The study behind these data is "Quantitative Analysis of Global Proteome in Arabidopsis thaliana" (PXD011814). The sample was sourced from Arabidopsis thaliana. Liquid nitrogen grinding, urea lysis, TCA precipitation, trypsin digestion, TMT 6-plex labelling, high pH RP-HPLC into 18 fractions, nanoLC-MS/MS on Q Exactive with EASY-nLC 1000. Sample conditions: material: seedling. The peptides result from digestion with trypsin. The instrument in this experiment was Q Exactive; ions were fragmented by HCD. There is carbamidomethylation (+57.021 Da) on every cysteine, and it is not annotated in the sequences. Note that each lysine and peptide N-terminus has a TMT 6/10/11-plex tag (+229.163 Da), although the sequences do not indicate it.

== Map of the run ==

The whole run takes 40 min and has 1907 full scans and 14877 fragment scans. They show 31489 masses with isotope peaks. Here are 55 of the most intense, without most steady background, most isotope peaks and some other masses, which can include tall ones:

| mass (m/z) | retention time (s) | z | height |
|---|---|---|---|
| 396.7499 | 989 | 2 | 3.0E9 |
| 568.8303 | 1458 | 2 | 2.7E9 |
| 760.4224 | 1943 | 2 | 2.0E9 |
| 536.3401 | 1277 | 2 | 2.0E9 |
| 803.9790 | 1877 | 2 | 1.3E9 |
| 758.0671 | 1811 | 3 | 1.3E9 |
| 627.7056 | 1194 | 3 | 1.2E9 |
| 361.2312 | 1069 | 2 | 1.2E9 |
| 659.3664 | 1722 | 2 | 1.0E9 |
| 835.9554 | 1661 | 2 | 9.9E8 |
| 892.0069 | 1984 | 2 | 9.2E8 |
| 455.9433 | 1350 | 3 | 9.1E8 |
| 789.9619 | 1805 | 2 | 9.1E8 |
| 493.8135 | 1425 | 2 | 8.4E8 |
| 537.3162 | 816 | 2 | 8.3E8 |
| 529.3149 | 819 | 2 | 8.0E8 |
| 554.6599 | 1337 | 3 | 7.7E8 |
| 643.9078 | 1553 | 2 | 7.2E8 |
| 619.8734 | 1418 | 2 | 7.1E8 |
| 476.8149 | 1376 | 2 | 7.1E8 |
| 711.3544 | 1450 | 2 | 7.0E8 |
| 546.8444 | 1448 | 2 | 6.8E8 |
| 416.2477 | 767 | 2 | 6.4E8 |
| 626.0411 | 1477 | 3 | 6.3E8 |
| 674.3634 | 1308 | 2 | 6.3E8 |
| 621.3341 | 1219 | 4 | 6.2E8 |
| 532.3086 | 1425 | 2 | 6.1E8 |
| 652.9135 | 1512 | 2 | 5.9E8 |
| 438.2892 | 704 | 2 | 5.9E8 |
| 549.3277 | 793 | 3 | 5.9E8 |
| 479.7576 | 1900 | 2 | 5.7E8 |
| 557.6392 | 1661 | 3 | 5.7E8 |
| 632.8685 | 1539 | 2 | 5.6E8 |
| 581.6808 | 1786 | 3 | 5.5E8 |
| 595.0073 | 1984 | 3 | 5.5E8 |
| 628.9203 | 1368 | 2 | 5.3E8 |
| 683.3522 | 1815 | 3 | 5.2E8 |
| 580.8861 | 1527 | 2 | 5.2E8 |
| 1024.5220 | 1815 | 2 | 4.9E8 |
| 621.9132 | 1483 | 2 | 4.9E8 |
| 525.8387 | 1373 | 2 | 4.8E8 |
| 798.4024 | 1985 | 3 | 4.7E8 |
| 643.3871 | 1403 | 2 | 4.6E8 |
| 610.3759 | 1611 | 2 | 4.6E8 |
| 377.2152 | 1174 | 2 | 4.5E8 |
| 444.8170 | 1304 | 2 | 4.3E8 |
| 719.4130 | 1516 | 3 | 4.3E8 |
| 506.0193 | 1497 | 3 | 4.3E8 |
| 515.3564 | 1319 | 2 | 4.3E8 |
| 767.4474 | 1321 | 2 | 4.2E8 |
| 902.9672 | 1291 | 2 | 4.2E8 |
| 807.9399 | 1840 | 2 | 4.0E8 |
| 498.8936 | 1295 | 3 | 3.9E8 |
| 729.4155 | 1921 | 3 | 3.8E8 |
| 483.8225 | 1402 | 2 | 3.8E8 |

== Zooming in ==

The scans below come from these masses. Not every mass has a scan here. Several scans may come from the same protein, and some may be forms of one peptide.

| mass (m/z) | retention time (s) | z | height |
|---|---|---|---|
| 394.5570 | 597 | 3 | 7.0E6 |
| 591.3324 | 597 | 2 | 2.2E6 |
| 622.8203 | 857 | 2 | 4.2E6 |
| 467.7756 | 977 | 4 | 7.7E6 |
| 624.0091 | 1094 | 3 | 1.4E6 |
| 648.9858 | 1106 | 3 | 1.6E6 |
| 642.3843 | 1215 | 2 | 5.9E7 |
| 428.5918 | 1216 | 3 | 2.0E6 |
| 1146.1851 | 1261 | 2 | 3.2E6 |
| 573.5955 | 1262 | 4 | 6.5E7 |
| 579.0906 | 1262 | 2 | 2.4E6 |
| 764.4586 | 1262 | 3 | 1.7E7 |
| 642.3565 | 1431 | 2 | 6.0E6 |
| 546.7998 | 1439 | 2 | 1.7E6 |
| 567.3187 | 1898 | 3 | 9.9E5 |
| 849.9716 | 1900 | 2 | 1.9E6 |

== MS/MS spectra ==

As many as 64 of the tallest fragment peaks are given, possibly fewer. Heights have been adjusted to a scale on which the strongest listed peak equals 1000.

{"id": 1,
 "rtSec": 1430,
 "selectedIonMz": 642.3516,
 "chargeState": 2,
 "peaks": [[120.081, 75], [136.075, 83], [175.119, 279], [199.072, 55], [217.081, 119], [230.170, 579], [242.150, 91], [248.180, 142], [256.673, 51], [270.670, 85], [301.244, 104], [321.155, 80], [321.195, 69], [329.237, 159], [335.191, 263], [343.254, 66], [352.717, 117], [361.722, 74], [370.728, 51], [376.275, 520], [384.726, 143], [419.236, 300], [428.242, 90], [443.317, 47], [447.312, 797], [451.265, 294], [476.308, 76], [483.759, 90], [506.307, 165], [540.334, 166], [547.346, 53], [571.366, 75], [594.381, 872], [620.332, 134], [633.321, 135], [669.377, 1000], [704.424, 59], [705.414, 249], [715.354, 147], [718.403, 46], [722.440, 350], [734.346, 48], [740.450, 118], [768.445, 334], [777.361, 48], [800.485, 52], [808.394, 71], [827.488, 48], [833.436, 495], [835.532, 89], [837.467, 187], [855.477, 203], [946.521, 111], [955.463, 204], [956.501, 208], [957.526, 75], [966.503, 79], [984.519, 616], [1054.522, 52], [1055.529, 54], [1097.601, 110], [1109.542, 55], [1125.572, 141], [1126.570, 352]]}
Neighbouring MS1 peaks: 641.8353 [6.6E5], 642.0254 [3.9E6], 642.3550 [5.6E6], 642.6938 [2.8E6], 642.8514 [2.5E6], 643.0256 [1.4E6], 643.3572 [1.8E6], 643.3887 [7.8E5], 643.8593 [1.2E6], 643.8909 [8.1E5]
Interpretation: VFANGDIYR
Probability correct: 0.99
Annotated peaks: 230.170 is cleaved tag | 833.436 is b6 | 451.265 is y3 | 175.119 is y1 | 955.463 is y8 | 329.237 is b1 | 946.521 is b7 | 301.244 is a1 | 136.075 is Y immonium | 321.155 is y2-NH3 | 476.308 is b2 | 120.081 is F immonium | 808.394 is y7 | 547.346 is b3 | 718.403 is b5

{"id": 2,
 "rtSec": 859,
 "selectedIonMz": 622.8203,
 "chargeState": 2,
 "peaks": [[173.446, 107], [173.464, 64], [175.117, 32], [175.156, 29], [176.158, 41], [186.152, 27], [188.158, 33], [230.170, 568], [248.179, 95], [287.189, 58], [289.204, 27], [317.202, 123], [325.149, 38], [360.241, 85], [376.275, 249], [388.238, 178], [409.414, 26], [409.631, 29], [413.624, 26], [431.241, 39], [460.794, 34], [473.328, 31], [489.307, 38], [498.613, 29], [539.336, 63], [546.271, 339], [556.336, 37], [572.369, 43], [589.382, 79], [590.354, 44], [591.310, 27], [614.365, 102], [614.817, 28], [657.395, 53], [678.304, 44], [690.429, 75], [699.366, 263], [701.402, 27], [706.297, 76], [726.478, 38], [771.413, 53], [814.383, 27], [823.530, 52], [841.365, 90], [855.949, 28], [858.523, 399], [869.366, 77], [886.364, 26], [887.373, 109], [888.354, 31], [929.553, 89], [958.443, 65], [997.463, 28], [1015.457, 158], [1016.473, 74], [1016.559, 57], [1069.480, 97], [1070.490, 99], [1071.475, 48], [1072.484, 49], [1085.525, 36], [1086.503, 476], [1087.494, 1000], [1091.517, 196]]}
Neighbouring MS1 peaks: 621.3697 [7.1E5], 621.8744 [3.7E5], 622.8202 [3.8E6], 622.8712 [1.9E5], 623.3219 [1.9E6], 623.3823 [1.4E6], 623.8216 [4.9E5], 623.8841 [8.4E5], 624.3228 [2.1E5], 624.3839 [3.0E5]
Interpretation: GGSDCYK
Probability correct: 0.95
Annotated peaks: 230.170 is cleaved tag | 546.271 is b4 | 699.366 is y3 | 376.275 is y1 | 841.365 is a6 | 869.366 is b6 | 706.297 is b5 | 958.443 is y6 | 539.336 is y2 | 287.189 is b1 | 678.304 is a5 | 431.241 is b3 | 814.383 is y4
Further peaks fit a co-eluting peptide: SAPATGGVK/2 at m/z 623.38, with 388.238 is b2 | 589.382 is y4 | 690.429 is y5 | 771.413 is b7 | 858.523 is y7 | 929.553 is y8

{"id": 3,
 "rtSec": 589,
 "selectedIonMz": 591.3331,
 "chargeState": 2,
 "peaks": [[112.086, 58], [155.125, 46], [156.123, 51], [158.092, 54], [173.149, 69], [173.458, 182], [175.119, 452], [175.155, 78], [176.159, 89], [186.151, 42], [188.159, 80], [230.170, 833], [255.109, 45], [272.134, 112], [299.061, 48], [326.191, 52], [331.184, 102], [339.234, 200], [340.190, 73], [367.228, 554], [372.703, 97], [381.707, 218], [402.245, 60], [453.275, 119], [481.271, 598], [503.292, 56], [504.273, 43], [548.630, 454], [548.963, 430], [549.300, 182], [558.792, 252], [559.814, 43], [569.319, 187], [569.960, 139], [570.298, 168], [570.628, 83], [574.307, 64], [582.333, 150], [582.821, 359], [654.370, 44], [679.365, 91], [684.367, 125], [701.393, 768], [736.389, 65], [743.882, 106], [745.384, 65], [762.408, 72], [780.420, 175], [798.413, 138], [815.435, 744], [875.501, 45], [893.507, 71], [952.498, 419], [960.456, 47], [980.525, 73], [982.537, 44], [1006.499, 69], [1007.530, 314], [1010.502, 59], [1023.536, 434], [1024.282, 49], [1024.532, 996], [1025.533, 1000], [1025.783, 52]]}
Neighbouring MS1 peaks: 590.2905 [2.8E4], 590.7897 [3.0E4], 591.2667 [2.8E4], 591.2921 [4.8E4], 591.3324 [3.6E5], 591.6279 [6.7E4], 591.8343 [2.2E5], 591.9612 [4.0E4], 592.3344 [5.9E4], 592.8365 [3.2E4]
Interpretation: HNPTTLNR
Probability correct: 0.99
Annotated peaks: 230.170 is cleaved tag | 701.393 is y6 | 815.435 is y7 | 481.271 is b2 | 367.228 is b1 | 175.119 is y1 | 582.821 is precursor-NH3^2+ | 381.707 is b5-H2O^2+ | 339.234 is a1 | 780.420 is b5 | 582.333 is precursor-H2O^2+ | 798.413 is y7-NH3 | 684.367 is y6-NH3 | 453.275 is a2 | 272.134 is y2-NH3 | 331.184 is b4-H2O^2+ | 679.365 is b4 | 340.190 is b4^2+ | 762.408 is b5-H2O | 893.507 is b6 | 402.245 is y3 | 112.086 is R-NH3 immonium | 503.292 is y4 | 158.092 is y1-NH3 | 504.273 is b7^2+

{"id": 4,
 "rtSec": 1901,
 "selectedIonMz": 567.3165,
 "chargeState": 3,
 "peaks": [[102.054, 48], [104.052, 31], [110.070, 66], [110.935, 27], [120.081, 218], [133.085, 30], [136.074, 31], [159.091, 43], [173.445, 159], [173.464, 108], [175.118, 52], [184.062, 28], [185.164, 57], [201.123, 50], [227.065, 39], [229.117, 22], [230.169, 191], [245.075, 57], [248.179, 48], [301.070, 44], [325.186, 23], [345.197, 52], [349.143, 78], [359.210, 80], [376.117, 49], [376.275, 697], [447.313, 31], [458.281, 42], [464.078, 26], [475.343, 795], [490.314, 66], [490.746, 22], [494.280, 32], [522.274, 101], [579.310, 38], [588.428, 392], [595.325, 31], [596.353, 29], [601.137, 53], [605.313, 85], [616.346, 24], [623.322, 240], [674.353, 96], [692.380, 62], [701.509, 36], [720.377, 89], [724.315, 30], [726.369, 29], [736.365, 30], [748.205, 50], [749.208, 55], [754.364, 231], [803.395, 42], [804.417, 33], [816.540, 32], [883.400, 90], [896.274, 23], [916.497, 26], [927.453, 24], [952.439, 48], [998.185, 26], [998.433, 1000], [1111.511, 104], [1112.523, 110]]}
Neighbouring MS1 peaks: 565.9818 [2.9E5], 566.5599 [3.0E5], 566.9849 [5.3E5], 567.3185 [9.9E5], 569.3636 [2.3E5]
Interpretation: EYTMEDILVK at M+1
Probability correct: 0.99
Annotated peaks: 998.433 is b6 | 475.343 is y2 | 376.275 is y1 | 588.428 is y3 | 623.322 is b3 | 754.364 is b4 | 230.169 is cleaved tag | 1112.523 is b7 isotope | 1111.511 is b7 | 522.274 is b2 | 883.400 is b5 | 605.313 is b3-H2O | 359.210 is b1 | 245.075 is internal-ED | 201.123 is internal-DI-CO | 376.117 is internal-MED | 102.054 is E immonium | 227.065 is internal-ED-H2O | 701.509 is y4 | 494.280 is a2 | 816.540 is y5 | 104.052 is M immonium | 595.325 is a3 | 136.074 is Y immonium | 726.369 is a4 | 229.117 is internal-DI

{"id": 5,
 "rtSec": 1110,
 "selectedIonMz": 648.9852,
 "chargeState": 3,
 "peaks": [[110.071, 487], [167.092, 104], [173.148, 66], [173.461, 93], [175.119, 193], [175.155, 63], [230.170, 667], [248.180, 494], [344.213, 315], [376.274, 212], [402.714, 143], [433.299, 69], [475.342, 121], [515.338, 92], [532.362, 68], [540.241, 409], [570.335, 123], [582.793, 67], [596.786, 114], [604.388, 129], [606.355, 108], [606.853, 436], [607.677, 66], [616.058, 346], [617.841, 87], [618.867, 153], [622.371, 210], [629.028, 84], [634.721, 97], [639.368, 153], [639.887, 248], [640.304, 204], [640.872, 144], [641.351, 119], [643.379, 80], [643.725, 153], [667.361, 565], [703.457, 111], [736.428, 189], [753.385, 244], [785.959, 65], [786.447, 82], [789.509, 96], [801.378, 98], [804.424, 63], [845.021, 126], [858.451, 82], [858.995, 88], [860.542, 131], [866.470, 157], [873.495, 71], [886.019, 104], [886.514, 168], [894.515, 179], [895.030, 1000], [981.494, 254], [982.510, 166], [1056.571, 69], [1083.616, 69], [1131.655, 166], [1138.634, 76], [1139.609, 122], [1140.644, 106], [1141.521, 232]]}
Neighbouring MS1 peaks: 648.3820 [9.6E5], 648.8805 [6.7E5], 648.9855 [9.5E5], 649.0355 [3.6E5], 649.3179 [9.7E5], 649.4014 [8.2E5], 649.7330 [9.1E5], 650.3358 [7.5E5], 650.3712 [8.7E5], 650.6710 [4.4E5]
Interpretation: NPPEHCDLISQSYR
Probability correct: 0.99
Annotated peaks: 230.170 is cleaved tag | 667.361 is b4 | 110.071 is H immonium | 540.241 is b7^2+ | 344.213 is b1 | 981.494 is y8 | 753.385 is y6 | 1141.521 is y9 | 640.304 is y5 | 175.119 is y1 | 866.470 is y7 | 639.368 is a4 | 402.714 is b5^2+ | 596.786 is b8^2+ | 801.378 is y13^2+ | 804.424 is b5

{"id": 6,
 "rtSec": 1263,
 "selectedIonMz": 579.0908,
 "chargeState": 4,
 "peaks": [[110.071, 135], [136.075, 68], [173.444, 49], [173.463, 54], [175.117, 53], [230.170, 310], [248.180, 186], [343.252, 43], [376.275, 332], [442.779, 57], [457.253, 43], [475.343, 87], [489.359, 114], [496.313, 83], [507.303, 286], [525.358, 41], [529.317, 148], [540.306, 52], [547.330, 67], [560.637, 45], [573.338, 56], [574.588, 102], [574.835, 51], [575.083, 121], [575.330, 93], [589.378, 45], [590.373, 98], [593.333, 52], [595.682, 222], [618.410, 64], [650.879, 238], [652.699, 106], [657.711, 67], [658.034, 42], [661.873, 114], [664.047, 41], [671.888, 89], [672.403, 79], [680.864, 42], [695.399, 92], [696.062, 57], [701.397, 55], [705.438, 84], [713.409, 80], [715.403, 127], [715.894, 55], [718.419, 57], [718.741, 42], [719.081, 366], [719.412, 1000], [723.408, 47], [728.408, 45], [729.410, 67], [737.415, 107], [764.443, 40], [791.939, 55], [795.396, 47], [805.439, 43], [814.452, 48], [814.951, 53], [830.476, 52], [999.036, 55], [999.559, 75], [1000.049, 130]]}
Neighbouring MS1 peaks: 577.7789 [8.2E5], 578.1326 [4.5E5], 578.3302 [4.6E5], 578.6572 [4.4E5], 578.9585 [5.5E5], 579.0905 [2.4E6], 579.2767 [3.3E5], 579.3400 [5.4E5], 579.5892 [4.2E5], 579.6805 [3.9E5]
Interpretation: LADKLEGDEKEK + a sodium ion in place of a proton (+21.982 Da) (site open)
Probability correct: 0.90
Annotated peaks: 376.275 is y1 | 230.170 is cleaved tag | 507.303 is y4^2+ | 650.879 is b8^2+ | 595.682 is y9^3+ | 529.317 is b3 | 715.403 is b9^2+ | 575.083 is precursor-NH3^4+ isotope | 574.588 is precursor-H2O^4+ | 575.330 is precursor-NH3^4+ 2nd isotope | 657.711 is y11^3+ | 442.779 is y3^2+ | 593.333 is y6^2+ | 574.835 is precursor-NH3^4+ | 343.252 is b1

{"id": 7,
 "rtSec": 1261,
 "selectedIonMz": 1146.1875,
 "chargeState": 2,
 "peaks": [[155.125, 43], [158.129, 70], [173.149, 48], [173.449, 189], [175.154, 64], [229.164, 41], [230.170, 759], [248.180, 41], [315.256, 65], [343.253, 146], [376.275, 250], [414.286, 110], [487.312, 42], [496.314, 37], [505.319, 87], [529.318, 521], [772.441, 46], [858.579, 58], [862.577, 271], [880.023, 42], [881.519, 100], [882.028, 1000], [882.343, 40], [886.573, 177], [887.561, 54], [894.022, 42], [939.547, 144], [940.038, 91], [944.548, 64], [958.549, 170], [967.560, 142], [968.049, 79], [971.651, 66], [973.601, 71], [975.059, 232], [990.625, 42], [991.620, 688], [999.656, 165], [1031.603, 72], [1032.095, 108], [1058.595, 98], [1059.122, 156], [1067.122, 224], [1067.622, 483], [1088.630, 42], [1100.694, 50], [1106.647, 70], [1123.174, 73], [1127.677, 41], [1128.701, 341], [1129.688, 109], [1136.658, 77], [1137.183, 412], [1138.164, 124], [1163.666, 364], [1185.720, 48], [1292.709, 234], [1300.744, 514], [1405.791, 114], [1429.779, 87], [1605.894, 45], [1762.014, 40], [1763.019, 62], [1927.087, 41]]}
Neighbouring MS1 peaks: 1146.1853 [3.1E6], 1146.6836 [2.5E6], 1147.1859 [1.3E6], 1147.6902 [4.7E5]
Against scan 6, the neutral mass is about 21.97 Da lighter. The peaks in common include scan 6's b1, b3 and y1.
Interpretation: LADKLEGDEKEK
Probability correct: 0.99
Annotated peaks: 882.028 is y9^2+ | 230.170 is cleaved tag | 991.620 is y4 | 529.318 is b3 | 1300.744 is b8 | 1137.183 is precursor-H2O^2+ | 1163.666 is y6 | 1128.701 is b6 | 862.577 is y3 | 376.275 is y1 | 1292.709 is y7 | 975.059 is y11^2+ | 886.573 is b4 | 958.549 is b11^2+ | 999.656 is b5 | 343.253 is b1 | 939.547 is y10^2+ | 1405.791 is y8 | 414.286 is b2 | 505.319 is y2 | 1429.779 is b9 | 973.601 is y4-H2O | 1106.647 is y5 | 315.256 is a1 | 858.579 is a4 | 1185.720 is b7 | 487.312 is y2-H2O | 894.022 is b10^2+ | 1088.630 is y5-H2O

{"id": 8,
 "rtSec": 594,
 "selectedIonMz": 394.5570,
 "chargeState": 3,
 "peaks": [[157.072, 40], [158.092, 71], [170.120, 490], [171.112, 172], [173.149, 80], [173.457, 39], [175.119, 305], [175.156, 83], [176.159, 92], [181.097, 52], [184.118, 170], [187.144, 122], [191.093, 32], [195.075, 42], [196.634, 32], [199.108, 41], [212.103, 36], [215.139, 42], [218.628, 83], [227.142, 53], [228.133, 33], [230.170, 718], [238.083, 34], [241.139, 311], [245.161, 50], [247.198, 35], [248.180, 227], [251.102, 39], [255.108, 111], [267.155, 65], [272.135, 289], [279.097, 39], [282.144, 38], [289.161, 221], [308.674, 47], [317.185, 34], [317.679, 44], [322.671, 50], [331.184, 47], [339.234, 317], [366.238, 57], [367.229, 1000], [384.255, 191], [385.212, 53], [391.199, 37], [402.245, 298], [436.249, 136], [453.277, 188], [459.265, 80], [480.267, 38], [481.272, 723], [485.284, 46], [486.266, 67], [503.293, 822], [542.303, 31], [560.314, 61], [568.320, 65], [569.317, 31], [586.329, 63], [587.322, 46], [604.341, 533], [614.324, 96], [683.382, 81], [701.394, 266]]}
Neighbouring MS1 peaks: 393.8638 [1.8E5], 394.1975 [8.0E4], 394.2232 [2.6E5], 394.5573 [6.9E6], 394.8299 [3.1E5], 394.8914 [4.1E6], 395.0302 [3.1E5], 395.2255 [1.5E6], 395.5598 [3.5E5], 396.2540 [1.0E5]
The same neutral mass as scan 3, at another charge and at about the same time. Shared peaks include scan 3's b1, b2, y1, y3, y4 and y6.
Interpretation: HNPTTLNR
Probability correct: 0.99
Annotated peaks: 367.229 is b1 | 503.293 is y4 | 481.272 is b2 | 230.170 is cleaved tag | 604.341 is y5 | 339.234 is a1 | 241.139 is b2^2+ | 175.119 is y1 | 402.245 is y3 | 272.135 is y2-NH3 | 701.394 is y6 | 289.161 is y2 | 453.277 is a2 | 171.112 is internal-PT-CO | 184.118 is b1^2+ | 187.144 is internal-TL-CO | 683.382 is y6-H2O | 158.092 is y1-NH3 | 486.266 is y4-NH3 | 586.329 is y5-H2O | 560.314 is b3-H2O | 181.097 is internal-PT-H2O | 331.184 is b4-H2O^2+ | 485.284 is y4-H2O | 215.139 is internal-TL | 199.108 is internal-PT | 212.103 is internal-NP | 228.133 is internal-LN

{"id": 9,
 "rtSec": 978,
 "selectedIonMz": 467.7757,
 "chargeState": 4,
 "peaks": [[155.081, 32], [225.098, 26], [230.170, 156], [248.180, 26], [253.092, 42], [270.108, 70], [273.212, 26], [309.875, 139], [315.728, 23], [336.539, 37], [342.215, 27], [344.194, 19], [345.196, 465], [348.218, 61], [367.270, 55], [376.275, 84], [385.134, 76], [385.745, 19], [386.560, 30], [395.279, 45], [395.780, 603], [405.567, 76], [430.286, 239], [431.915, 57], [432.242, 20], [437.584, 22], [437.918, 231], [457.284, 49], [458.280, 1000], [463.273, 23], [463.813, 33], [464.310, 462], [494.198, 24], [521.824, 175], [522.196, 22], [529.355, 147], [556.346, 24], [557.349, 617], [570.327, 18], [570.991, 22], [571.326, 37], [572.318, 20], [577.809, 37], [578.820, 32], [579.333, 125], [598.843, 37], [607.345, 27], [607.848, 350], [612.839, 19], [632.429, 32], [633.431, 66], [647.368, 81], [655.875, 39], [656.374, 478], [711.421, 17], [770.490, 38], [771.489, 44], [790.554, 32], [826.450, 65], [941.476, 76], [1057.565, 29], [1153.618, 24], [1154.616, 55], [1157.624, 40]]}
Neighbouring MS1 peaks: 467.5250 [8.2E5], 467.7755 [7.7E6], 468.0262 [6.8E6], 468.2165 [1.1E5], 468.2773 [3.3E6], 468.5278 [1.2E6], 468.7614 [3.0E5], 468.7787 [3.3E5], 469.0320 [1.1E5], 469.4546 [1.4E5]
Interpretation: DLVPGDDHGKK
Probability correct: 0.99
Annotated peaks: 458.280 is b2 | 557.349 is b3 | 395.780 is y3^2+ | 656.374 is y8^2+ | 345.196 is b1 | 464.310 is y4^2+ | 607.848 is y7^2+ | 430.286 is a2 | 437.918 is y8^3+ | 521.824 is y5^2+ | 230.170 is cleaved tag | 529.355 is a3 | 309.875 is y4^3+ | 579.333 is y6^2+ | 376.275 is y1 | 647.368 is y8-H2O^2+ | 941.476 is b7 | 385.134 is internal-PGDD | 405.567 is y7^3+ | 270.108 is internal-PGD | 826.450 is b6 | 348.218 is y5^3+ | 367.270 is y2^2+ | 253.092 is internal-DH | 598.843 is y7-H2O^2+ | 790.554 is y3 | 155.081 is internal-PG | 386.560 is y6^3+ | 225.098 is internal-DH-CO | 463.273 is precursor-H2O^4+ | 522.196 is internal-PGDDH | 570.327 is y6-H2O^2+ | 711.421 is b5

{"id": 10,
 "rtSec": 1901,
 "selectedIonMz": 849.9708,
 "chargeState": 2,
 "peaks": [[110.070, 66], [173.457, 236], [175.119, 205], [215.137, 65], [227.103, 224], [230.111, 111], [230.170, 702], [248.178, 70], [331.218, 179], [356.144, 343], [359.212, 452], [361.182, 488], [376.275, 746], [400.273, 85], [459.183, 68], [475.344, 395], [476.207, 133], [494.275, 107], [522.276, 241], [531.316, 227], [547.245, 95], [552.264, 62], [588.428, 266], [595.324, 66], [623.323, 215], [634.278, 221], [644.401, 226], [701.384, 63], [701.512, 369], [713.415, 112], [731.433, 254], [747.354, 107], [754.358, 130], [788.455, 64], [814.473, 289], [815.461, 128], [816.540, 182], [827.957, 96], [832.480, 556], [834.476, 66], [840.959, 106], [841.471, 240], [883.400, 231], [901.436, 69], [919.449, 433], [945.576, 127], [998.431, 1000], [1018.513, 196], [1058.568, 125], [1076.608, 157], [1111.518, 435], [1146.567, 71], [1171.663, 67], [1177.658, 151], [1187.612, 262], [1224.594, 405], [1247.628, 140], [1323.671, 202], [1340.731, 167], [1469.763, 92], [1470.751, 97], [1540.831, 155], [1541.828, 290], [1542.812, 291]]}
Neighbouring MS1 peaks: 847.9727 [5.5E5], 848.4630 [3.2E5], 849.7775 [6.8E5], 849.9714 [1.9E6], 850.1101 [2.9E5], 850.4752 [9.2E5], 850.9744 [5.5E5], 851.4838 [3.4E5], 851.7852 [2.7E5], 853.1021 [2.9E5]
Interpretation: EYTMEDILVK
Probability correct: 0.99
Annotated peaks: 998.431 is b6 | 376.275 is y1 | 230.170 is cleaved tag | 359.212 is b1 | 1111.518 is b7 | 1224.594 is b8 | 475.344 is y2 | 701.512 is y4 | 588.428 is y3 | 522.276 is b2 | 841.471 is precursor-NH3^2+ | 883.400 is b5 | 623.323 is b3 | 1323.671 is b9 | 816.540 is y5 | 331.218 is a1 | 1340.731 is y9 | 1076.608 is y7 | 1177.658 is y8 | 754.358 is b4 | 945.576 is y6 | 494.275 is a2 | 840.959 is precursor-H2O^2+ | 595.324 is a3

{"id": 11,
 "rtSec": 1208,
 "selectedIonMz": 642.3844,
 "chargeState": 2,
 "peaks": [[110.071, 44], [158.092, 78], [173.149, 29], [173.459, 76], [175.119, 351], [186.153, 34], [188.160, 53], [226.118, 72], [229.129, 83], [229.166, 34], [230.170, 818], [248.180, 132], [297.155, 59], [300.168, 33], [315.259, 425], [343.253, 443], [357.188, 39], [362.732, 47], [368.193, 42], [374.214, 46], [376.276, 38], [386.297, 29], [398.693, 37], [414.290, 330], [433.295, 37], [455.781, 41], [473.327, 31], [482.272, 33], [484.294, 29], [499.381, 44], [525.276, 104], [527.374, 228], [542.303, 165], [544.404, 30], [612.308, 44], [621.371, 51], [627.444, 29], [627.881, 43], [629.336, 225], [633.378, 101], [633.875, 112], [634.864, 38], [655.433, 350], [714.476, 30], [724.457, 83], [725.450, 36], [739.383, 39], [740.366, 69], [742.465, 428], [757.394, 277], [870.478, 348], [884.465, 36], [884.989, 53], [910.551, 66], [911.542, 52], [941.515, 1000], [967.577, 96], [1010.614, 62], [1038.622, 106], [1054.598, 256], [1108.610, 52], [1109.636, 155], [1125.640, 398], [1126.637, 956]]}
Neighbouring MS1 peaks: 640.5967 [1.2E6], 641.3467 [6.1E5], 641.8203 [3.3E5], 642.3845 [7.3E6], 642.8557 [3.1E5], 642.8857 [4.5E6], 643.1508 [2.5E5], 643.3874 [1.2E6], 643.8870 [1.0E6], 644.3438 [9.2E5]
Interpretation: IALQSPAGAAR
Probability correct: 0.99
Annotated peaks: 941.515 is y10 | 230.170 is cleaved tag | 343.253 is b1 | 742.465 is b5 | 315.259 is a1 | 175.119 is y1 | 655.433 is b4 | 870.478 is y9 | 414.290 is b2 | 757.394 is y8 | 527.374 is b3 | 629.336 is y7 | 542.303 is y6 | 633.875 is precursor-NH3^2+ | 1038.622 is b9 | 525.276 is y6-NH3 | 633.378 is precursor-H2O^2+ | 967.577 is b8 | 229.129 is y2-NH3 | 724.457 is b5-H2O | 158.092 is y1-NH3 | 226.118 is internal-PAG | 740.366 is y8-NH3 | 910.551 is b7 | 1010.614 is a9 | 297.155 is internal-PAGA | 374.214 is y4 | 499.381 is a3 | 612.308 is y7-NH3 | 368.193 is internal-PAGAA | 739.383 is y8-H2O | 357.188 is y4-NH3 | 300.168 is y3-NH3 | 386.297 is a2

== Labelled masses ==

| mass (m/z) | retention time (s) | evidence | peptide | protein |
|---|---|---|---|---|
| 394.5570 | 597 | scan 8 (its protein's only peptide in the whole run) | HNPTTLNR | MRSA2 (rests on one peptide) |
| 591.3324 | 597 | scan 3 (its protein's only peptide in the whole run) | HNPTTLNR | MRSA2 (rests on one peptide) |
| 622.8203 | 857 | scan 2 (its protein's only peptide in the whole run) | GGSDCYK | CSP2 (rests on one peptide) |
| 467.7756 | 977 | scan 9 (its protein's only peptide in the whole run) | DLVPGDDHGKK | JAL22 (rests on one peptide) |
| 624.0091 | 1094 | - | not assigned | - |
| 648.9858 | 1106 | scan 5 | NPPEHCDLISQSYR | OVA1 |
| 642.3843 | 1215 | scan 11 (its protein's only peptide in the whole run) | IALQSPAGAAR | CLPR2 (rests on one peptide) |
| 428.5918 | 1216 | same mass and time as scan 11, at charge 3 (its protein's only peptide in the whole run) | IALQSPAGAAR | CLPR2 (rests on one peptide) |
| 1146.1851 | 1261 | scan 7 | LADKLEGDEKEK | BIP2 (or a close relative) |
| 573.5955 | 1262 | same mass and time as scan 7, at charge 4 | LADKLEGDEKEK | BIP2 (or a close relative) |
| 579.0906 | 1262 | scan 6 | LADKLEGDEKEK + a sodium ion in place of a proton (+21.982 Da) (site open) | BIP2 (or a close relative) |
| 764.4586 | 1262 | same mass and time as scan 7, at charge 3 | LADKLEGDEKEK | BIP2 (or a close relative) |
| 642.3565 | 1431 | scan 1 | VFANGDIYR | OVA1 |
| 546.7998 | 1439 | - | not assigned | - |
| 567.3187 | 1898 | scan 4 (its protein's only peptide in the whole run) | EYTMEDILVK at M+1 | UEV1A (rests on one peptide) |
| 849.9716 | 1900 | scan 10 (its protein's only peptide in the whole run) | EYTMEDILVK | UEV1A (rests on one peptide) |

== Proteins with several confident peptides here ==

- Scans 1 and 5: 2 peptides of Methionine--tRNA ligase, chloroplastic/mitochondrial (OVA1, Q9M2T9). These scans cover residues 132-145 and 177-185 of its 616 residues.